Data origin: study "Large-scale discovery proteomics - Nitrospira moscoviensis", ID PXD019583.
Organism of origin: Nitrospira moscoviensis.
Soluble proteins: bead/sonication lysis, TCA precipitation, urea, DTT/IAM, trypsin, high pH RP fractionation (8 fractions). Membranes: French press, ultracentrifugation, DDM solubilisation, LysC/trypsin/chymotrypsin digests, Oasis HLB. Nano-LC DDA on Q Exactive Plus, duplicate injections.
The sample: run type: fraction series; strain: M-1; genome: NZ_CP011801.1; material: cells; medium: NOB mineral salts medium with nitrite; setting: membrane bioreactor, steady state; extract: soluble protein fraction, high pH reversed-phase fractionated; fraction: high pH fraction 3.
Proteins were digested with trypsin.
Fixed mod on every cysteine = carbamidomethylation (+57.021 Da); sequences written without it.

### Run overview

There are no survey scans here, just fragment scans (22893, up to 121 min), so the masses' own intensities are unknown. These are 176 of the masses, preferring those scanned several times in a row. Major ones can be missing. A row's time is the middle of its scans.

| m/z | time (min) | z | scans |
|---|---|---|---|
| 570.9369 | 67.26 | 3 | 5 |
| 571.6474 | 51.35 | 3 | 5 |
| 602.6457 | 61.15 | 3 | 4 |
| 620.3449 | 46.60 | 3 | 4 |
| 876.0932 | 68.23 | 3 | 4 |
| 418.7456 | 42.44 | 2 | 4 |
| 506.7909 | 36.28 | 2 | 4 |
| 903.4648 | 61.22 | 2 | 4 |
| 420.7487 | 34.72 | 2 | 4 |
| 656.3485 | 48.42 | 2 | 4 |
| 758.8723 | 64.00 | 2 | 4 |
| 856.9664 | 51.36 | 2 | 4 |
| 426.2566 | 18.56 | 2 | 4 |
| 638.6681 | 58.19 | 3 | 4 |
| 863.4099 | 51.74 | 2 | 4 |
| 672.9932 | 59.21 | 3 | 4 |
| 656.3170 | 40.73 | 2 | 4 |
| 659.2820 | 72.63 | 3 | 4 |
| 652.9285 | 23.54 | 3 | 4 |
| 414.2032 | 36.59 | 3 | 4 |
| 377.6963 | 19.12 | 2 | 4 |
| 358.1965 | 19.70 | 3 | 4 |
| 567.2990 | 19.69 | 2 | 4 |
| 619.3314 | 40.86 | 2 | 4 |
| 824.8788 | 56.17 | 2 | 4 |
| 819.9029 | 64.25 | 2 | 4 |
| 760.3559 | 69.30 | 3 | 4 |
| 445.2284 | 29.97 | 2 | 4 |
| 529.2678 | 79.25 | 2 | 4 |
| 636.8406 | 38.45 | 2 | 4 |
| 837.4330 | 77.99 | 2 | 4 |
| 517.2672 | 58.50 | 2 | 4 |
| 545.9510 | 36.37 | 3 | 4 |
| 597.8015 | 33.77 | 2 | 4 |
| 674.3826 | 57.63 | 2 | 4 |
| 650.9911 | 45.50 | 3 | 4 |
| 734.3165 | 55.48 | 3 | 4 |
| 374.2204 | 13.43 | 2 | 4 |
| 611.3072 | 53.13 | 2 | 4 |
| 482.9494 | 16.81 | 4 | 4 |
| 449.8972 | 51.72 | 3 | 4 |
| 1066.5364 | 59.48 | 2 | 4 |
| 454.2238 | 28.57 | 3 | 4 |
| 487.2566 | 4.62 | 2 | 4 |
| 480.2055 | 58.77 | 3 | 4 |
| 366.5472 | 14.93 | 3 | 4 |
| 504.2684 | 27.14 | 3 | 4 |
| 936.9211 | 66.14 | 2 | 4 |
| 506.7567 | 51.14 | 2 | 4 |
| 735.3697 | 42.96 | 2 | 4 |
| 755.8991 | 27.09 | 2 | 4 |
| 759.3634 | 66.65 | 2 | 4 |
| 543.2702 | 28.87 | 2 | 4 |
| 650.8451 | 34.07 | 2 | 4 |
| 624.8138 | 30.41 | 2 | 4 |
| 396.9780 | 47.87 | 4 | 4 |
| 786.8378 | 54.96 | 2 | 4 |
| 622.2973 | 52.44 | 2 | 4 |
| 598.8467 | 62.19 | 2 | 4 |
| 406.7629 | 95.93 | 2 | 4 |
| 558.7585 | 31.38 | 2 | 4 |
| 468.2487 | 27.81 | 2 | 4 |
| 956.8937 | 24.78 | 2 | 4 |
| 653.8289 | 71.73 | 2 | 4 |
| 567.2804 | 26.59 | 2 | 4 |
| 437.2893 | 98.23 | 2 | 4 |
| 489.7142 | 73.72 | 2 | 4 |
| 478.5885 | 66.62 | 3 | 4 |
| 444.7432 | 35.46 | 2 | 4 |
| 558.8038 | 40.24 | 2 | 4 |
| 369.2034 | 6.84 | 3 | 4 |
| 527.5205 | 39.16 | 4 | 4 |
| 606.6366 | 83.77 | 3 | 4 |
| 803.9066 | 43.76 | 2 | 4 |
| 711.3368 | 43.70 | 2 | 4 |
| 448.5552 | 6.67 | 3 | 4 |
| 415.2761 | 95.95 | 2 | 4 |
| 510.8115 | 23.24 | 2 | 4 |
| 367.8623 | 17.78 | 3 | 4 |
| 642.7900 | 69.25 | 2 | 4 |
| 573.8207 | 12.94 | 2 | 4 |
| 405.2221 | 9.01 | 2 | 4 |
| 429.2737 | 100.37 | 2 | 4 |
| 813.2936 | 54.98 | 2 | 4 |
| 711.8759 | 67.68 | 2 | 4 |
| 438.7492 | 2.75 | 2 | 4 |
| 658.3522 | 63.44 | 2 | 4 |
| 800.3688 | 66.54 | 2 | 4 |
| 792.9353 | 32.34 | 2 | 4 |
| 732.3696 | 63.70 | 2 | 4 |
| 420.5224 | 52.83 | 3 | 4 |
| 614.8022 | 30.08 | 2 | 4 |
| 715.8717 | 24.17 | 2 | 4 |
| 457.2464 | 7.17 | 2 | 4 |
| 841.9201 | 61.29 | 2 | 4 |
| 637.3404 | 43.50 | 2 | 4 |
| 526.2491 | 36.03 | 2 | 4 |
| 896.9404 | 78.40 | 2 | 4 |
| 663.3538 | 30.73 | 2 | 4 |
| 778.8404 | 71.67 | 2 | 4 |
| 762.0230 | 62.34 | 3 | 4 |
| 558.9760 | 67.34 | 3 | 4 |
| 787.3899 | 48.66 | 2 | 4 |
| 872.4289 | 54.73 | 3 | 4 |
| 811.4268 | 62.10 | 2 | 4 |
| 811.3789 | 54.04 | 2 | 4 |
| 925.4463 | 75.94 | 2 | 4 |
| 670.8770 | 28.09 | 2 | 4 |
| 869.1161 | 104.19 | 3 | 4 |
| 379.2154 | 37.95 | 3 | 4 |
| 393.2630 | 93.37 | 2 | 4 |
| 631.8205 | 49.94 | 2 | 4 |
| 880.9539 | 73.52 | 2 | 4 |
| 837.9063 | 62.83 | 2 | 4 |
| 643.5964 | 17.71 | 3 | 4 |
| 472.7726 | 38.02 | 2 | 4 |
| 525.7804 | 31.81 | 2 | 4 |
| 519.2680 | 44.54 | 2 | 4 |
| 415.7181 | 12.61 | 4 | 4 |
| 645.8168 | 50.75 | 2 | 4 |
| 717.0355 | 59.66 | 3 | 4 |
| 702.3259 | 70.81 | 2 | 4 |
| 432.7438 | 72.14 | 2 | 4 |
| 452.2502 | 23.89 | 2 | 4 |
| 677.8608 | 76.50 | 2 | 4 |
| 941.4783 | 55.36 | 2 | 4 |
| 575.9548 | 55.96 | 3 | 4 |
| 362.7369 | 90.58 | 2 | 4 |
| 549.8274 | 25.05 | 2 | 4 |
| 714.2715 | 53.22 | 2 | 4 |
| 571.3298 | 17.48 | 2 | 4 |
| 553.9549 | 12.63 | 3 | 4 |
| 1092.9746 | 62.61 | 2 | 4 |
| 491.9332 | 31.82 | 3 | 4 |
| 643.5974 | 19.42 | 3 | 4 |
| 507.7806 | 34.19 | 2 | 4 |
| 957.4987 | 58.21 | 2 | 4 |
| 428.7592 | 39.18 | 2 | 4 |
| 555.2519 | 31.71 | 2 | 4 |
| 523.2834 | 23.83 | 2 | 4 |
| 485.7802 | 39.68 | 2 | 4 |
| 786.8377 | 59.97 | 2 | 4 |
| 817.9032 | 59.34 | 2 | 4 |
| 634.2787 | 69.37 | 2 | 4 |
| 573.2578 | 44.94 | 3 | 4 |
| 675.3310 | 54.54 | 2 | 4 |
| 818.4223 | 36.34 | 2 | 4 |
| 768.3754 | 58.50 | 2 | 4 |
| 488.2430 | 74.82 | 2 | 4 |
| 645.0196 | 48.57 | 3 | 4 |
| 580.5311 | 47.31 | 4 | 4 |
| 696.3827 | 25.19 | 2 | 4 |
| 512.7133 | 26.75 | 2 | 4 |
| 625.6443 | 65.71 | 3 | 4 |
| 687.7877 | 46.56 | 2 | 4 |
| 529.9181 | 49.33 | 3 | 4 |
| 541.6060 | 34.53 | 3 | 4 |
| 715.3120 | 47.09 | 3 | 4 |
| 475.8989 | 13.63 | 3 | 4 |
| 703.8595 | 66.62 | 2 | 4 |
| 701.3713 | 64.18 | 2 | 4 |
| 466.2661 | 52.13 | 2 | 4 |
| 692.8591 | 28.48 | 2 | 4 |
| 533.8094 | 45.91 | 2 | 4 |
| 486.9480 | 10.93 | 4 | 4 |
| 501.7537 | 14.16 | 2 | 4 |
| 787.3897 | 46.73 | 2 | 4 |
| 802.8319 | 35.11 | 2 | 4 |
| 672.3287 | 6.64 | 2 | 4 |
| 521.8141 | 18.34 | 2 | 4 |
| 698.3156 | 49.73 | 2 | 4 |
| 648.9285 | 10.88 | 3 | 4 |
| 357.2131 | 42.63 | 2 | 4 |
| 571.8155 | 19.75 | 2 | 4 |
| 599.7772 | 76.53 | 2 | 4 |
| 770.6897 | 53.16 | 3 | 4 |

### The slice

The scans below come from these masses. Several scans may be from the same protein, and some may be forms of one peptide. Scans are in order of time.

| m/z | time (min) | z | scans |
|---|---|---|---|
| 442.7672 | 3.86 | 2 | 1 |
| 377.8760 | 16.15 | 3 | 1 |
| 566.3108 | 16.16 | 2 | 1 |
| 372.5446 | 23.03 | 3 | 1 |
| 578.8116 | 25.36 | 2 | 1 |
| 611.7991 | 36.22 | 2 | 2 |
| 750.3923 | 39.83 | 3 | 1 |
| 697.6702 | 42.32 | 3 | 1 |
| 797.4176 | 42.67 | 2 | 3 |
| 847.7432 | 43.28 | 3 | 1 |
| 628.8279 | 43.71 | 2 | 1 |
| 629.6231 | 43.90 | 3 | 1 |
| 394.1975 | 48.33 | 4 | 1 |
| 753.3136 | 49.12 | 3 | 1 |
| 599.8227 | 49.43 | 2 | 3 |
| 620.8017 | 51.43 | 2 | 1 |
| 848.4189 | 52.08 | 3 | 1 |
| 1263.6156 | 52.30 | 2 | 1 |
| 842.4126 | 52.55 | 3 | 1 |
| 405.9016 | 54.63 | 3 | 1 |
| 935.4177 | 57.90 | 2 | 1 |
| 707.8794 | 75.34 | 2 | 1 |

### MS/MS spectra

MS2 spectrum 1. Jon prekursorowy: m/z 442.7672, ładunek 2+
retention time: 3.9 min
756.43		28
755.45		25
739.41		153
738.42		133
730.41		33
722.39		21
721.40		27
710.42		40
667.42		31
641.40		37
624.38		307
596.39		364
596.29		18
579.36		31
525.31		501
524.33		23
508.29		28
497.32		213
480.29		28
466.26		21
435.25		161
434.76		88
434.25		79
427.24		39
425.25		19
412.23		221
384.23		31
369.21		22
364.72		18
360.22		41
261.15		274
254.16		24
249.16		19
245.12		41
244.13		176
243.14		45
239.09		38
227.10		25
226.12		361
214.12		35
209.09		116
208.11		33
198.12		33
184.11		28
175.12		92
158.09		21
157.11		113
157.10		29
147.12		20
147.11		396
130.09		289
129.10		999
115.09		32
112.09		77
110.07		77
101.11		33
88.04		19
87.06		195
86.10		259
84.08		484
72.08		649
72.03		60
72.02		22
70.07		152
Peaks accounted for:
147.11: y_1
261.15: y_2
360.22: y_3
364.72: y_7 2+
254.16: b_2
412.23: b_4
525.31: b_5
624.38: b_6
738.42: b_7
129.10: y_1-H2O
130.09: y_1-NH3
243.14: y_2-H2O
244.13: y_2-NH3
710.42: y_7-H2O
508.29: b_5-NH3
721.40: b_7-NH3
384.23: a_4
497.32: a_5
596.39: a_6
434.25: parent-NH3 2+
214.12: int. VN
369.21: int. PSAI
70.07: P immonium
72.08: V immonium
84.08: K-NH3 immonium
86.10: L/I immonium
87.06: N immonium
101.11: K immonium
112.09: R-NH3 immonium
434.76: parent-NH3 2+ iso1
Peptide: RPSAIVNK
P(correct): 99%
Next best: none
Source protein: Sec-independent protein translocase protein TatA (tatA, A0A0K2G6Z2)

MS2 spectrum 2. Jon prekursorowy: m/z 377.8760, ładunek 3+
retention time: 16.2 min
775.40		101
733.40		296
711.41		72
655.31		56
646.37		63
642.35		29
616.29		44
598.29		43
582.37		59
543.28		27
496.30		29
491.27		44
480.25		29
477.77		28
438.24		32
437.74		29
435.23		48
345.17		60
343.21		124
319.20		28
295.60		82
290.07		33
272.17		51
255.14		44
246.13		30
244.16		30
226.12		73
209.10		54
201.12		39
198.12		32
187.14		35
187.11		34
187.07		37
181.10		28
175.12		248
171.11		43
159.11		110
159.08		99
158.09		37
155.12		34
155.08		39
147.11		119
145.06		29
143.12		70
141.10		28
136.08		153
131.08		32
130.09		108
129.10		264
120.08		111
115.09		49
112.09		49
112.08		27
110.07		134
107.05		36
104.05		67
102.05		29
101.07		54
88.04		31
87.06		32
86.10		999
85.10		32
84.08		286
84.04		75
Peaks accounted for:
147.11: y_1
646.37: y_5
775.40: y_6
437.74: y_7 2+
171.11: b_2
129.10: y_1-H2O
130.09: y_1-NH3
582.37: y_5-CH4SO
711.41: y_6-CH4SO
143.12: a_2
84.04: E-H2O immonium
84.08: K-NH3 immonium
86.10: L/I immonium
102.05: E immonium
104.05: M immonium
112.09: R-NH3 immonium
438.24: y_7 2+ iso1
Peptide: IGSVEVRPM[Oxidation]K
P(correct): 99%
Next best: none
Source protein: YCII-related domain-containing protein (NITMOv2_0457, A0A0K2G7F8)

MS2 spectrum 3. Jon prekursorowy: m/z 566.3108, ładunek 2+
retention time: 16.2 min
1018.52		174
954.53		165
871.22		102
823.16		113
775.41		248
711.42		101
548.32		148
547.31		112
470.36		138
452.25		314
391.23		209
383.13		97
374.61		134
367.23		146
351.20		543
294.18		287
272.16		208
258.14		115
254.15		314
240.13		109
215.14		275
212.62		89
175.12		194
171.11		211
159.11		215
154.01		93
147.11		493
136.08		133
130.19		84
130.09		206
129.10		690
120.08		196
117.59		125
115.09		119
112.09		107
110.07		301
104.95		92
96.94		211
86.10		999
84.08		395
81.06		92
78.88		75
The same neutral mass as scan 2, at another charge and at about the same time. Recurring here: scan 2's b_2, y_1 and y_6.
Peaks accounted for:
147.11: y_1
775.41: y_6
171.11: b_2
258.14: b_3
129.10: y_1-H2O
130.09: y_1-NH3
954.53: y_9-CH4SO
240.13: b_3-H2O
84.08: K-NH3 immonium
86.10: L/I immonium
112.09: R-NH3 immonium
Peptide: IGSVEVRPM[Oxidation]K
P(correct): 99%
Next best: none
Source protein: YCII-related domain-containing protein (NITMOv2_0457, A0A0K2G7F8)

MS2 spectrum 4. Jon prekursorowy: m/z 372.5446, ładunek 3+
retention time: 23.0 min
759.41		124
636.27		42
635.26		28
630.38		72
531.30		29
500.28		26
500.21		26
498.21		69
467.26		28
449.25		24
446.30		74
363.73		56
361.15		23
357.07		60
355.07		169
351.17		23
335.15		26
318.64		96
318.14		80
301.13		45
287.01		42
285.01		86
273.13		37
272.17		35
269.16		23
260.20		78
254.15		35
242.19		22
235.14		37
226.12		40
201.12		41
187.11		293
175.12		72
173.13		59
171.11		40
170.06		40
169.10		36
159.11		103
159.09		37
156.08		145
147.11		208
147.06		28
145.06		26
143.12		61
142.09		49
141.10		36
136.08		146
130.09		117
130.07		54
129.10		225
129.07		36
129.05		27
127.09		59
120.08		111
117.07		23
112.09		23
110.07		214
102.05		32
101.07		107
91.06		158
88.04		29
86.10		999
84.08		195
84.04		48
Against scan 2, the neutral mass is about 15.99 Da lighter. The peaks in common include that scan's b_2 and y_1. Shifted by that mass: that scan's y_5 to 630.38, y_6 to 759.41.
Peaks accounted for:
147.11: y_1
531.30: y_4
630.38: y_5
759.41: y_6
171.11: b_2
129.10: y_1-H2O
130.09: y_1-NH3
143.12: a_2
84.04: E-H2O immonium
84.08: K-NH3 immonium
86.10: L/I immonium
102.05: E immonium
112.09: R-NH3 immonium
Peptide: IGSVEVRPMK
P(correct): 99%
Next best: none
Source protein: YCII-related domain-containing protein (NITMOv2_0457, A0A0K2G7F8)

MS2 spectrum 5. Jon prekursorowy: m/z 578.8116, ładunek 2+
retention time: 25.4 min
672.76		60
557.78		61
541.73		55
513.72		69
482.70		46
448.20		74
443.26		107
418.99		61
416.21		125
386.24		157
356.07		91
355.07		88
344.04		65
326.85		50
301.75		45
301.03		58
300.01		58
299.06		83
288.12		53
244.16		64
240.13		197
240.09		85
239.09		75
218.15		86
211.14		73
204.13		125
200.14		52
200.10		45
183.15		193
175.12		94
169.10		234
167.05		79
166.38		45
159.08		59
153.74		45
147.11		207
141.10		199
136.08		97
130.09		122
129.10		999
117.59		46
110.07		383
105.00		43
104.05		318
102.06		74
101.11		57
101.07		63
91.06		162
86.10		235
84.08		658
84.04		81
Peaks accounted for: none made
Peptide: not identified

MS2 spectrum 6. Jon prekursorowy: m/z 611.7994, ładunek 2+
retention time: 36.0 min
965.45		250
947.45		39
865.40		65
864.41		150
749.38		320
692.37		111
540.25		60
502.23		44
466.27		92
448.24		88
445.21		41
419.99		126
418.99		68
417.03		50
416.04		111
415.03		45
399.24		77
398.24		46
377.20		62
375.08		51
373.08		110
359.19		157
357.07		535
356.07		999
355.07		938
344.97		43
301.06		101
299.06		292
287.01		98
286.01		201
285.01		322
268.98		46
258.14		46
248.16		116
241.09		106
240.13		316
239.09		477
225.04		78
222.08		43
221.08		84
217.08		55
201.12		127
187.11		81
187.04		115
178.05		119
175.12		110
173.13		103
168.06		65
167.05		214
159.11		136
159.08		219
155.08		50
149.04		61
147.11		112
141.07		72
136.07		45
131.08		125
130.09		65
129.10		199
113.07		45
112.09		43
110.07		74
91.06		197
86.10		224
Peaks accounted for:
147.11: y_1
248.16: y_2
377.20: y_3
448.24: y_4
692.37: y_6
749.38: y_7
864.41: y_8
965.45: y_9
159.08: b_2
258.14: b_3
359.19: b_4
129.10: y_1-H2O
130.09: y_1-NH3
947.45: y_9-H2O
141.07: b_2-H2O
240.13: b_3-H2O
131.08: a_2
445.21: int. PFAE
Peptide: ASVTDGPFAETK
P(correct): 99%
Next best: none
Source protein: YCII-related domain-containing protein (NITMOv2_0457, A0A0K2G7F8)

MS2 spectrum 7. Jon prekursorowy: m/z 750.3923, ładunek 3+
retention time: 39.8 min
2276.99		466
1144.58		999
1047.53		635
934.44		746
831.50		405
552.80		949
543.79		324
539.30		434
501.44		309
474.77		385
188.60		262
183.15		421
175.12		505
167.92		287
Peaks accounted for:
175.12: y_1
934.44: y_8
1047.53: y_9
1144.58: y_10
552.80: b_11 2+
543.79: b_11-H2O 2+
Peptide: GTDKRPALHGAPLSESVIEDR isolated at M+1
P(correct): 60%
Next best: none
Source protein: Antitoxin (NITMOv2_1541, A0A0K2GAH6), if the peptide is right

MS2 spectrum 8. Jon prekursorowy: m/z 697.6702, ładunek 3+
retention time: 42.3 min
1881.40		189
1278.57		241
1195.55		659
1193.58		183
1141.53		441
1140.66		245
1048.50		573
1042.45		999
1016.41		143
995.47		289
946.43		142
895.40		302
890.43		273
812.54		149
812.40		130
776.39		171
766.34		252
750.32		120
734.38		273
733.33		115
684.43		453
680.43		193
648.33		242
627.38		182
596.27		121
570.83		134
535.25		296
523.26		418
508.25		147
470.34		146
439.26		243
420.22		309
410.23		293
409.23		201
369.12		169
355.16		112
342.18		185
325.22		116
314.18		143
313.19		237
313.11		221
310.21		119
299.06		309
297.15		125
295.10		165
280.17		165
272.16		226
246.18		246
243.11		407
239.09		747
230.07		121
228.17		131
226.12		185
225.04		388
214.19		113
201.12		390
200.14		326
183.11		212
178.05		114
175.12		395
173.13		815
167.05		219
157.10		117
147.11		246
Peaks accounted for:
175.12: y_1
523.26: y_4
766.34: y_6
895.40: y_7
1042.45: y_8
1141.53: y_9
1278.57: y_10
200.14: b_2
314.18: b_3
183.11: b_2-NH3
297.15: b_3-NH3
342.18: int. NQV
Peptide: AKNQVEAAHVFEQDSNFR isolated at M+1
P(correct): 95%
Next best: none
Source protein: Putative Zn-dependent peptidase, M16 family (NITMOv2_4176, A0A0K2GHZ8)

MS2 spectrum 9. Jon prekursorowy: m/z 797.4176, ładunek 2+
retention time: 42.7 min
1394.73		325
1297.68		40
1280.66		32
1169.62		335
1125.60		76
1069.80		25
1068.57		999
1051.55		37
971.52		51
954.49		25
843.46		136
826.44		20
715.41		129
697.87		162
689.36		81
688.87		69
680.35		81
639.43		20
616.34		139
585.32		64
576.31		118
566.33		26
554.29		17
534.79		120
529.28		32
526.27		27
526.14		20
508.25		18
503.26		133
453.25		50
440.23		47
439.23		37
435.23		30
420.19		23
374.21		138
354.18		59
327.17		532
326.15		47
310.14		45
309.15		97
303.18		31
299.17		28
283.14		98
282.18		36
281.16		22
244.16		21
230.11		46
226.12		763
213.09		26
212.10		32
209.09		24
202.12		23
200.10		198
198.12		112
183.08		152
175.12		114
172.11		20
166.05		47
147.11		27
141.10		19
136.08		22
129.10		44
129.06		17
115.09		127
Peaks accounted for:
175.12: y_1
303.18: y_2
374.21: y_3
503.26: y_4
616.34: y_5
715.41: y_6
843.46: y_7
971.52: y_8
1068.57: y_9
534.79: y_9 2+
1169.62: y_10
585.32: y_10 2+
1297.68: y_11
1394.73: y_12
697.87: y_12 2+
200.10: b_2
826.44: y_7-NH3
954.49: y_8-NH3
1051.55: y_9-NH3
526.27: y_9-NH3 2+
576.31: y_10-H2O 2+
1280.66: y_11-NH3
688.87: y_12-H2O 2+
689.36: y_12-NH3 2+
183.08: b_2-NH3
508.25: b_5-H2O
172.11: a_2
198.12: int. QP-CO
202.12: int. QT-CO
212.10: int. QT-H2O
226.12: int. QP
230.11: int. QT
309.15: int. PQT-H2O
327.17: int. PQT
354.18: int. QPQ
453.25: int. PQQV
566.33: int. PQQVI
Peptide: AQPQTPQQVIEAQR
P(correct): 99%
Next best: none
Source protein: Putative Ubiquinone/menaquinone biosynthesis methyltransferase UbiE (NITMOv2_4119, A0A0K2GHU6)

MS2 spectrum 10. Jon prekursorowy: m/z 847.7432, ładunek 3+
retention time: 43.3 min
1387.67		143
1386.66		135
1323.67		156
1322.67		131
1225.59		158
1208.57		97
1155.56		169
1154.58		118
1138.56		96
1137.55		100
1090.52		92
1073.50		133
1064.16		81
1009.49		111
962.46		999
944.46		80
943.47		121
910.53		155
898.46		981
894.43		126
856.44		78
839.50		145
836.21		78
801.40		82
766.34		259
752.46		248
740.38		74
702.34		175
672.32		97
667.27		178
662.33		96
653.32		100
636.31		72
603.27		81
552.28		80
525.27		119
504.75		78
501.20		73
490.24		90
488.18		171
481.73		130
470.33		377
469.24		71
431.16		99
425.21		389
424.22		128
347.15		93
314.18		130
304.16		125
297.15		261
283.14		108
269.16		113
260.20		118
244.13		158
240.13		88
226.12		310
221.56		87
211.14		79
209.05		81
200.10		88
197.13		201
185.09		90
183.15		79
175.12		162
Peaks accounted for:
175.12: y_1
304.16: y_2
667.27: y_5
766.34: y_6
962.46: y_8
481.73: y_8 2+
1090.52: y_9
1386.66: y_13
244.13: b_3
525.27: b_6
1155.56: b_13
1323.67: b_15
603.27: y_5-CH4SO
702.34: y_6-CH4SO
801.40: y_7-CH4SO
898.46: y_8-CH4SO
944.46: y_8-H2O
1073.50: y_9-NH3
1154.58: y_11-CH4SO
636.31: y_12-H2O 2+
1322.67: y_13-CH4SO
226.12: b_3-H2O
1137.55: b_13-H2O
200.10: int. AGA
240.13: int. AAP
297.15: int. AQP
424.22: int. PSPAA
425.21: int. PAGAQ
469.24: int. PAATQ
1387.67: y_13 iso1
Peptide: TAAPSPAATQTSAPAGAQPVVSM[Oxidation]EER
P(correct): 90%
Next best: none
Source protein: Sec-independent protein translocase protein TatA (tatA, A0A0K2G6Z2)
Likely co-fragmented peptide: KVEEGELASPGQPLLK/2 at m/z 847.96, with y_2 260.20, y_4 470.33, b_6 672.32, y_7 752.46, y_8 839.50, b_8 856.44, y_9 910.53, b_9 943.47

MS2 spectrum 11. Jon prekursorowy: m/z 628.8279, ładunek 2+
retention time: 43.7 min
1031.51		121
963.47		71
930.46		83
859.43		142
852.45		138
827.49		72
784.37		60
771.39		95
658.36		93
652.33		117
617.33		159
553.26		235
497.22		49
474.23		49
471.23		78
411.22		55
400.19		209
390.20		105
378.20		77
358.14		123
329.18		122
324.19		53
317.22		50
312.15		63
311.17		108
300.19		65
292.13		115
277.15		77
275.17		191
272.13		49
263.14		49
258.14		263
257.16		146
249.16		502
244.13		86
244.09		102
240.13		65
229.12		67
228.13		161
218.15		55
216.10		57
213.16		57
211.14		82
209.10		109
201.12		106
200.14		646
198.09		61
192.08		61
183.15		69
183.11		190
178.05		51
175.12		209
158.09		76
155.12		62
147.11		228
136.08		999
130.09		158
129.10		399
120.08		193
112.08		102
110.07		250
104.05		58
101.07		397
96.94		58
Peaks accounted for:
147.11: y_1
275.17: y_2
390.20: y_3
553.26: y_4
652.33: y_5
852.45: y_7
277.15: b_2
129.10: y_1-H2O
130.09: y_1-NH3
257.16: y_2-H2O
258.14: y_2-NH3
963.47: y_8-NH3
474.23: b_4-H2O
249.16: a_2
300.19: int. SLV
101.07: Q immonium
136.08: Y immonium
Peptide: LYQSLVYDQK
P(correct): 99%
Next best: none
Source protein: Putative Zn-dependent peptidase, M16 family (NITMOv2_4176, A0A0K2GHZ8)
Likely co-fragmented peptide: NITAGANPMEIK/2 at m/z 629.82, with b_2 228.13, b_3 329.18, y_5 617.33, y_8 859.43, y_9 930.46

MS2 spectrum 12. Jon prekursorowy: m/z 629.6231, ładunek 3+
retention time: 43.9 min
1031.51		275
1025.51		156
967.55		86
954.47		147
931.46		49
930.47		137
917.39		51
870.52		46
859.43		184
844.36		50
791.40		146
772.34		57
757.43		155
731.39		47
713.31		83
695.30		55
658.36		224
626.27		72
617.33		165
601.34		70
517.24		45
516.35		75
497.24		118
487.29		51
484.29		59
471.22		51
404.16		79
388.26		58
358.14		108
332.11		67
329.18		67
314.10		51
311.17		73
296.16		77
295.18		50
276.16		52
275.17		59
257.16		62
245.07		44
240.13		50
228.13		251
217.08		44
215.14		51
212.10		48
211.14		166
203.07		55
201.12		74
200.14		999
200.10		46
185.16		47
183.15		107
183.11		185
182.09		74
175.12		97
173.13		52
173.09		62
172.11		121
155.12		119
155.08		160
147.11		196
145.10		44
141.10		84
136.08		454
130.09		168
Peaks accounted for:
147.11: y_1
275.17: y_2
388.26: y_3
516.35: y_4
791.40: y_6
954.47: y_7
1025.51: y_8
200.10: b_2
130.09: y_1-NH3
257.16: y_2-H2O
182.09: b_2-H2O
295.18: b_3-H2O
296.16: b_3-NH3
497.24: b_5-H2O
626.27: b_6-H2O
713.31: b_7-H2O
172.11: a_2
314.10: int. SDE-H2O
332.11: int. SDE
404.16: int. CDK
517.24: int. CDKL
136.08: Y immonium
Peptide: QALSDESMAYCDKLQK
P(correct): 99%
Next best: none
Source protein: YCII-related domain-containing protein (NITMOv2_0457, A0A0K2G7F8)
Likely co-fragmented peptide: NITAGANPMEIK/2 at m/z 629.82, with b_2 228.13, b_3 329.18, y_5 617.33, y_8 859.43, y_9 930.47, y_10 1031.51

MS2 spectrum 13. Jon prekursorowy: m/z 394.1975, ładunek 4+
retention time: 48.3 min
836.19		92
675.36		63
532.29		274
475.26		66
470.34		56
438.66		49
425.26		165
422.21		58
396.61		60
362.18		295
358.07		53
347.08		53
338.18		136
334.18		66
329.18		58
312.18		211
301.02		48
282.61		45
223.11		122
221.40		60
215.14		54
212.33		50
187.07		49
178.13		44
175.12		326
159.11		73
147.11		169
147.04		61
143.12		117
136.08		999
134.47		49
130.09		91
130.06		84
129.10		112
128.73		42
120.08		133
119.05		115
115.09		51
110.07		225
Peaks accounted for:
175.12: y_1
312.18: y_2
425.26: y_3
675.36: y_5
338.18: y_5 2+
329.18: y_5-H2O 2+
422.21: y_7-H2O 2+
362.18: b_3-H2O
475.26: b_4-H2O
532.29: b_5-H2O
215.14: a_2
187.07: int. AD
110.07: H immonium
136.08: Y immonium
Peptide: EIHIGYADSYIHR
P(correct): 90%
Next best: none
Source protein: Indoleamine 2,3-dioxygenase (NITMOv2_0702, A0A0K2G855)

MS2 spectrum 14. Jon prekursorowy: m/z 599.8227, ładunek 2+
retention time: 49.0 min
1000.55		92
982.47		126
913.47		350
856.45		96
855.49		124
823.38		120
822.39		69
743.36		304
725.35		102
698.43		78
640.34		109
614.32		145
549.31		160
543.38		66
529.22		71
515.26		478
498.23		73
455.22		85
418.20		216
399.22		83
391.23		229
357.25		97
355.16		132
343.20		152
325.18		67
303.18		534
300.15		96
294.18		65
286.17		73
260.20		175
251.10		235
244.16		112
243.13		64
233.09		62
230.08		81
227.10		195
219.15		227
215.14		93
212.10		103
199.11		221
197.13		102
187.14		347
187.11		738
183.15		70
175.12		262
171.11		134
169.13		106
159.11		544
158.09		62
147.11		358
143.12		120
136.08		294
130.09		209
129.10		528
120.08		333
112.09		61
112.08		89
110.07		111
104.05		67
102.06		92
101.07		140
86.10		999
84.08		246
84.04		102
Peaks accounted for:
175.12: y_1
303.18: y_3
418.20: y_4
515.26: y_5
614.32: y_6
743.36: y_7
856.45: y_8
913.47: y_9
187.11: b_2
286.17: b_3
343.20: b_4
158.09: y_1-NH3
498.23: y_5-NH3
725.35: y_7-H2O
325.18: b_4-H2O
159.11: a_2
143.12: int. GI-CO
169.13: int. VP-CO
171.11: int. GI
197.13: int. VP
215.14: int. IE-CO
243.13: int. IE
300.15: int. GIE
399.22: int. VGIE
84.04: E-H2O immonium
86.10: L/I immonium
102.06: E immonium
112.09: R-NH3 immonium
Peptide: SVVGIEVPN[Deamidated]GAR
P(correct): 99%
Next best: none
Source protein: DNA translocase FtsK 2 (ftsK, A0A0K2G7I9)

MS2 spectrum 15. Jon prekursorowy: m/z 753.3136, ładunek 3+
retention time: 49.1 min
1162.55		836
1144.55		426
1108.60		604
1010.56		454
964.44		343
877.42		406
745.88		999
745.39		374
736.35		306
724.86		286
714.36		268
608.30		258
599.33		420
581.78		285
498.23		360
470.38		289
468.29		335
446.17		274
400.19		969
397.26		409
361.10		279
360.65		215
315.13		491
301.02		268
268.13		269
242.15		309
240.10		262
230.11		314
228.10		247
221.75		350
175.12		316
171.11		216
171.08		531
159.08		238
Peaks accounted for:
397.26: y_3
468.29: y_4
599.33: y_5
714.36: y_6
877.42: y_7
964.44: y_8
1162.55: y_10
581.78: y_10 2+
230.11: b_3
1144.55: y_10-H2O
315.13: int. GEQ
Peptide: AASTGEQMCCPTSYDMAHLK
P(correct): 90%
Next best: none
Source protein: Arsenite methyltransferase (NITMOv2_4157, A0A0K2GIU5)

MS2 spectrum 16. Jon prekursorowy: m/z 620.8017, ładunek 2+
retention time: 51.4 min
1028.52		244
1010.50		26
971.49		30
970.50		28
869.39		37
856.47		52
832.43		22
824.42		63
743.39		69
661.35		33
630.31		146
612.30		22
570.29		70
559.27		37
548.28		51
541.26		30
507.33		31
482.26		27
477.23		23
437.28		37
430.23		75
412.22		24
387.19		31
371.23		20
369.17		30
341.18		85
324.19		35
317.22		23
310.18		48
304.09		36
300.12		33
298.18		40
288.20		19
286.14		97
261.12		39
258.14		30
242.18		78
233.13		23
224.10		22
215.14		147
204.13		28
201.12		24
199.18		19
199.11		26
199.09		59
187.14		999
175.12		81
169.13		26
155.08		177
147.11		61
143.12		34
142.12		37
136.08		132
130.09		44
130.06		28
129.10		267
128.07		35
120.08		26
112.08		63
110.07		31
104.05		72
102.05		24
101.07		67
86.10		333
Peaks accounted for:
175.12: y_1
477.23: y_5
548.28: y_6
661.35: y_7
824.42: y_8
304.09: b_3
612.30: parent-NH3 2+
86.10: L/I immonium
104.05: M immonium
136.08: Y immonium
Peptide: GDMLYLASGTGR
P(correct): 99%
Next best: none
Source protein: DNA translocase FtsK 2 (ftsK, A0A0K2G7I9)

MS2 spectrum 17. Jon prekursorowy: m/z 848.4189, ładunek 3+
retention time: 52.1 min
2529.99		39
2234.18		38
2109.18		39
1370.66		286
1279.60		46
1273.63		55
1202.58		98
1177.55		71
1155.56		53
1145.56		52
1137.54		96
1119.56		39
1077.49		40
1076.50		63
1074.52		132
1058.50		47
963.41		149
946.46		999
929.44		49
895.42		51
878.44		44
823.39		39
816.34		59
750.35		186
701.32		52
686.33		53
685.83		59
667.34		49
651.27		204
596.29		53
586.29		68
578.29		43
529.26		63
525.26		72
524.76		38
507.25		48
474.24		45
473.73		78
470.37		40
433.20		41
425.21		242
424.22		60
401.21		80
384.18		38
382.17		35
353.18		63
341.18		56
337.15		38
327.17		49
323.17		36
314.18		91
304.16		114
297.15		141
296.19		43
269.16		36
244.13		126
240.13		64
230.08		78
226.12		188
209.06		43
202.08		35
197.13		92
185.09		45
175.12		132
Peaks accounted for:
175.12: y_1
304.16: y_2
433.20: y_3
651.27: y_5
750.35: y_6
425.21: y_7 2+
946.46: y_8
473.73: y_8 2+
1074.52: y_9
1145.56: y_10
1202.58: y_11
1273.63: y_12
823.39: y_16 2+
244.13: b_3
341.18: b_4
525.26: b_6
596.29: b_7
667.34: b_8
1155.56: b_13
929.44: y_8-NH3
226.12: b_3-H2O
323.17: b_4-H2O
507.25: b_6-H2O
578.29: b_7-H2O
878.44: b_10-H2O
1137.54: b_13-H2O
185.09: int. PS
197.13: int. PV
240.13: int. AAP
296.19: int. PVV
297.15: int. AQP
327.17: int. AAPS
353.18: int. APSP
424.22: int. PSPAA
Peptide: TAAPSPAATQTSAP[Oxidation]AGAQPVVSMEER isolated at M+2
P(correct): 90%
Next best: none
Source protein: Sec-independent protein translocase protein TatA (tatA, A0A0K2G6Z2)

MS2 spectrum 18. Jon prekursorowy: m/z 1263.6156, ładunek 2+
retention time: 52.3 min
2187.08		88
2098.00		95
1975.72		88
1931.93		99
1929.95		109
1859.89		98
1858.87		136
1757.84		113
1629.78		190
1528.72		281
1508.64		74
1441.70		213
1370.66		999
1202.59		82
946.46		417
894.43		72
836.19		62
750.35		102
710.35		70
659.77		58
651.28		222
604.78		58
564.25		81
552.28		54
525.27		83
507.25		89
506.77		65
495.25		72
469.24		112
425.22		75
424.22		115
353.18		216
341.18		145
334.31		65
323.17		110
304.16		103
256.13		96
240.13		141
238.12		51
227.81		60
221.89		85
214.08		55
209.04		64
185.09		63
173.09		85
Peaks accounted for:
304.16: y_2
564.25: y_4
651.28: y_5
750.35: y_6
946.46: y_8
1202.59: y_11
1370.66: y_13
1441.70: y_14
1528.72: y_15
1629.78: y_16
1757.84: y_17
1858.87: y_18
1929.95: y_19
2098.00: y_21
173.09: b_2
341.18: b_4
525.27: b_6
323.17: b_4-H2O
507.25: b_6-H2O
185.09: int. PS
238.12: int. APS-H2O
240.13: int. AAP
256.13: int. APS
353.18: int. APSP
425.22: int. PAGAQ
469.24: int. PAATQ
Peptide: TAAPSPAATQTSAPAGAQPVVSMEER isolated at M+1
P(correct): 99%
Next best: none
Source protein: Sec-independent protein translocase protein TatA (tatA, A0A0K2G6Z2)

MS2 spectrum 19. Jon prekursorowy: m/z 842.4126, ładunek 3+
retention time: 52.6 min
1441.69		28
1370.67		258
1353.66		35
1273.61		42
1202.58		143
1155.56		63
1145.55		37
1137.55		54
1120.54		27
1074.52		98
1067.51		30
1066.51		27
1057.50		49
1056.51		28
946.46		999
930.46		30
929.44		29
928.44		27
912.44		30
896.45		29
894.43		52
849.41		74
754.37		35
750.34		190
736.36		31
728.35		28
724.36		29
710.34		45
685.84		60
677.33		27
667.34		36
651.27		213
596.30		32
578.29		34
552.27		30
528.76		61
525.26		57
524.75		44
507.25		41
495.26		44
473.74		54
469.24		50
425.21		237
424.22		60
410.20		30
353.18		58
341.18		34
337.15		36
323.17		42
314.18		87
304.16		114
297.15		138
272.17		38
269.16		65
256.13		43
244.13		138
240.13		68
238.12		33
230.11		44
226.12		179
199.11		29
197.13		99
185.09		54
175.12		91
Relative to scan 10, this peptide measures about 15.99 Da lighter. Recurring here: scan 10's b_3, b_6, b_13, y_1 and y_2. Moved by the same mass, divided by the ion's charge: scan 10's y_5 to 651.27, y_6 to 750.34, y_8 to 946.46, y_8 2+ to 473.74, y_9 to 1074.52.
Peaks accounted for:
175.12: y_1
304.16: y_2
651.27: y_5
750.34: y_6
849.41: y_7
425.21: y_7 2+
946.46: y_8
473.74: y_8 2+
1074.52: y_9
1145.55: y_10
1202.58: y_11
1273.61: y_12
1370.67: y_13
685.84: y_13 2+
1441.69: y_14
244.13: b_3
341.18: b_4
525.26: b_6
596.30: b_7
667.34: b_8
896.45: b_10
1155.56: b_13
928.44: y_8-H2O
929.44: y_8-NH3
1056.51: y_9-H2O
1057.50: y_9-NH3
528.76: y_9-H2O 2+
677.33: y_13-NH3 2+
226.12: b_3-H2O
323.17: b_4-H2O
410.20: b_5-H2O
507.25: b_6-H2O
578.29: b_7-H2O
1066.51: b_12-H2O
1137.55: b_13-H2O
185.09: int. PS
197.13: int. PV
230.11: int. TQ
238.12: int. APS-H2O
240.13: int. AAP
256.13: int. APS
297.15: int. AQP
353.18: int. APSP
424.22: int. PSPAA
469.24: int. PAATQ
930.46: y_8-NH3 iso1
1067.51: b_12-H2O iso1
Peptide: TAAPSPAATQTSAPAGAQPVVSMEER
P(correct): 99%
Next best: none
Source protein: Sec-independent protein translocase protein TatA (tatA, A0A0K2G6Z2)

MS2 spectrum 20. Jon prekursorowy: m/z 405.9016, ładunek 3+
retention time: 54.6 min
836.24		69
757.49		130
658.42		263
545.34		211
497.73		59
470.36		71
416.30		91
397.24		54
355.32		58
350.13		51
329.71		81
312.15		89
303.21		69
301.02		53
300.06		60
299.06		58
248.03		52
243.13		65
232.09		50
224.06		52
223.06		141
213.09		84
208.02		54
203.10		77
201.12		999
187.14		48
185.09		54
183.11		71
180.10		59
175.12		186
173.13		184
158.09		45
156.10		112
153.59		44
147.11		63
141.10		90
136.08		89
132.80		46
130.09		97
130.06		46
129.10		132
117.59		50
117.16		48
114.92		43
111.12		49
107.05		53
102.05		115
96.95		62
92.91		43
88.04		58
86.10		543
Peaks accounted for:
175.12: y_1
303.21: y_2
416.30: y_3
545.34: y_4
658.42: y_5
329.71: y_5 2+
757.49: y_6
158.09: y_1-NH3
88.04: a_1
201.12: a_2
243.13: int. IE
86.10: L/I immonium
102.05: E immonium
Peptide: DIETVLEIKR
P(correct): 99%
Next best: none
Source protein: Transcriptional regulator, MerR family (NITMOv2_4462, A0A0K2GIS1)

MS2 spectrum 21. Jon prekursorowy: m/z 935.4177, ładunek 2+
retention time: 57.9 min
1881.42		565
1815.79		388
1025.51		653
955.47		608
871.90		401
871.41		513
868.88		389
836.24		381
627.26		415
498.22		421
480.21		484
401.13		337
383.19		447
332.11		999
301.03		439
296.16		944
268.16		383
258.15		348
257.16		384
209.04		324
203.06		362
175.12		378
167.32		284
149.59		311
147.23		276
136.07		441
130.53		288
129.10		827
Peaks accounted for:
1025.51: y_8
296.16: b_3
383.19: b_4
498.22: b_5
627.26: b_6
129.10: y_1-H2O
257.16: y_2-H2O
258.15: y_2-NH3
480.21: b_5-H2O
268.16: a_3
332.11: int. SDE
136.07: Y immonium
Peptide: [Gln->pyro-Glu]-QALSDESMAYCDKLQK
P(correct): 90%
Next best: none
Source protein: YCII-related domain-containing protein (NITMOv2_0457, A0A0K2G7F8)

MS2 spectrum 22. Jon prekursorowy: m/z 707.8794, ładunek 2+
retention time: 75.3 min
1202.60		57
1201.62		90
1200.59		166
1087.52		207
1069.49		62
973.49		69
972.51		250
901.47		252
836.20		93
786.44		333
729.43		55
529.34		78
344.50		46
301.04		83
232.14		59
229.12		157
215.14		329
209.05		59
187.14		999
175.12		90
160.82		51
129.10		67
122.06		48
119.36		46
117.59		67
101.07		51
Peaks accounted for:
175.12: y_1
232.14: y_2
529.34: y_5
729.43: y_7
786.44: y_8
901.47: y_9
972.51: y_10
215.14: b_2
187.14: a_2
229.12: int. LD
Peptide: TILDAN[Deamidated]GAEALLGR
P(correct): 99%
Next best: none
Source protein: DNA translocase FtsK 2 (ftsK, A0A0K2G7I9)

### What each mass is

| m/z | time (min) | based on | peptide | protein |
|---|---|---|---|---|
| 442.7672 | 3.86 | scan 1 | RPSAIVNK | tatA |
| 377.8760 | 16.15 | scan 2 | IGSVEVRPM[Oxidation]K | YCII-related domain-containing protein (A0A0K2G7F8) |
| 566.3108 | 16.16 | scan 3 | IGSVEVRPM[Oxidation]K | YCII-related domain-containing protein (A0A0K2G7F8) |
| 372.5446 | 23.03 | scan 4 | IGSVEVRPMK | YCII-related domain-containing protein (A0A0K2G7F8) |
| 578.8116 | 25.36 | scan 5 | not assigned | - |
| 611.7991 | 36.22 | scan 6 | ASVTDGPFAETK | YCII-related domain-containing protein (A0A0K2G7F8) |
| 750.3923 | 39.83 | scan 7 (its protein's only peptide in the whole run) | GTDKRPALHGAPLSESVIEDR isolated at M+1 (uncertain) | Antitoxin (A0A0K2GAH6), if the peptide is right (rests on one peptide) |
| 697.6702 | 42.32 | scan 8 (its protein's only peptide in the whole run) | AKNQVEAAHVFEQDSNFR isolated at M+1 | Putative Zn-dependent peptidase, M16 family (A0A0K2GHZ8) (rests on one peptide) |
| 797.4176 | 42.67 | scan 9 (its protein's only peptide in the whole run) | AQPQTPQQVIEAQR | Putative Ubiquinone/menaquinone biosynthesis methyltransferase UbiE (A0A0K2GHU6) (rests on one peptide) |
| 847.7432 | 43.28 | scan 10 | TAAPSPAATQTSAPAGAQPVVSM[Oxidation]EER | tatA |
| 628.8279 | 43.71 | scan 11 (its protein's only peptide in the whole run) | LYQSLVYDQK | Putative Zn-dependent peptidase, M16 family (A0A0K2GHZ8) (rests on one peptide) |
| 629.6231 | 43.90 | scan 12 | QALSDESMAYCDKLQK | YCII-related domain-containing protein (A0A0K2G7F8) |
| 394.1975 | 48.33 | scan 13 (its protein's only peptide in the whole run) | EIHIGYADSYIHR | Indoleamine 2,3-dioxygenase (A0A0K2G855) (rests on one peptide) |
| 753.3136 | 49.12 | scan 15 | AASTGEQMCCPTSYDMAHLK | Arsenite methyltransferase (A0A0K2GIU5) |
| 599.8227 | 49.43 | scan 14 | SVVGIEVPN[Deamidated]GAR | ftsK |
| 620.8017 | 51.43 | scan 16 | GDMLYLASGTGR | ftsK |
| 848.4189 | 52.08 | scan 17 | TAAPSPAATQTSAP[Oxidation]AGAQPVVSMEER isolated at M+2 | tatA |
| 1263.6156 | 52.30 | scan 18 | TAAPSPAATQTSAPAGAQPVVSMEER isolated at M+1 | tatA |
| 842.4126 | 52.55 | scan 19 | TAAPSPAATQTSAPAGAQPVVSMEER | tatA |
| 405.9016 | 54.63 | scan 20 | DIETVLEIKR | Transcriptional regulator, MerR family (A0A0K2GIS1) |
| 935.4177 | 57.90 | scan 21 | [Gln->pyro-Glu]-QALSDESMAYCDKLQK | YCII-related domain-containing protein (A0A0K2G7F8) |
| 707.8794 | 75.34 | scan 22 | TILDAN[Deamidated]GAEALLGR | ftsK |

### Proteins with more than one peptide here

- Scans 1, 10, 17, 18 and 19: 2 peptides of Sec-independent protein translocase protein TatA (tatA, A0A0K2G6Z2). These scans cover residues 119-144 and 171-178 of its 272 residues.
- Scans 2, 3, 4, 6, 12 and 21: 3 peptides of YCII-related domain-containing protein (NITMOv2_0457, A0A0K2G7F8). These scans cover residues 23-38, 64-75 and 104-113 of its 119 residues.
- Scans 8 and 11: 2 peptides of Putative Zn-dependent peptidase, M16 family (NITMOv2_4176, A0A0K2GHZ8). These scans cover residues 304-313 and 371-388 of its 459 residues.
- Scans 14, 16 and 22: 3 peptides of DNA translocase FtsK 2 (ftsK, A0A0K2G7I9). These scans cover residues 389-400 and 668-693 of its 809 residues.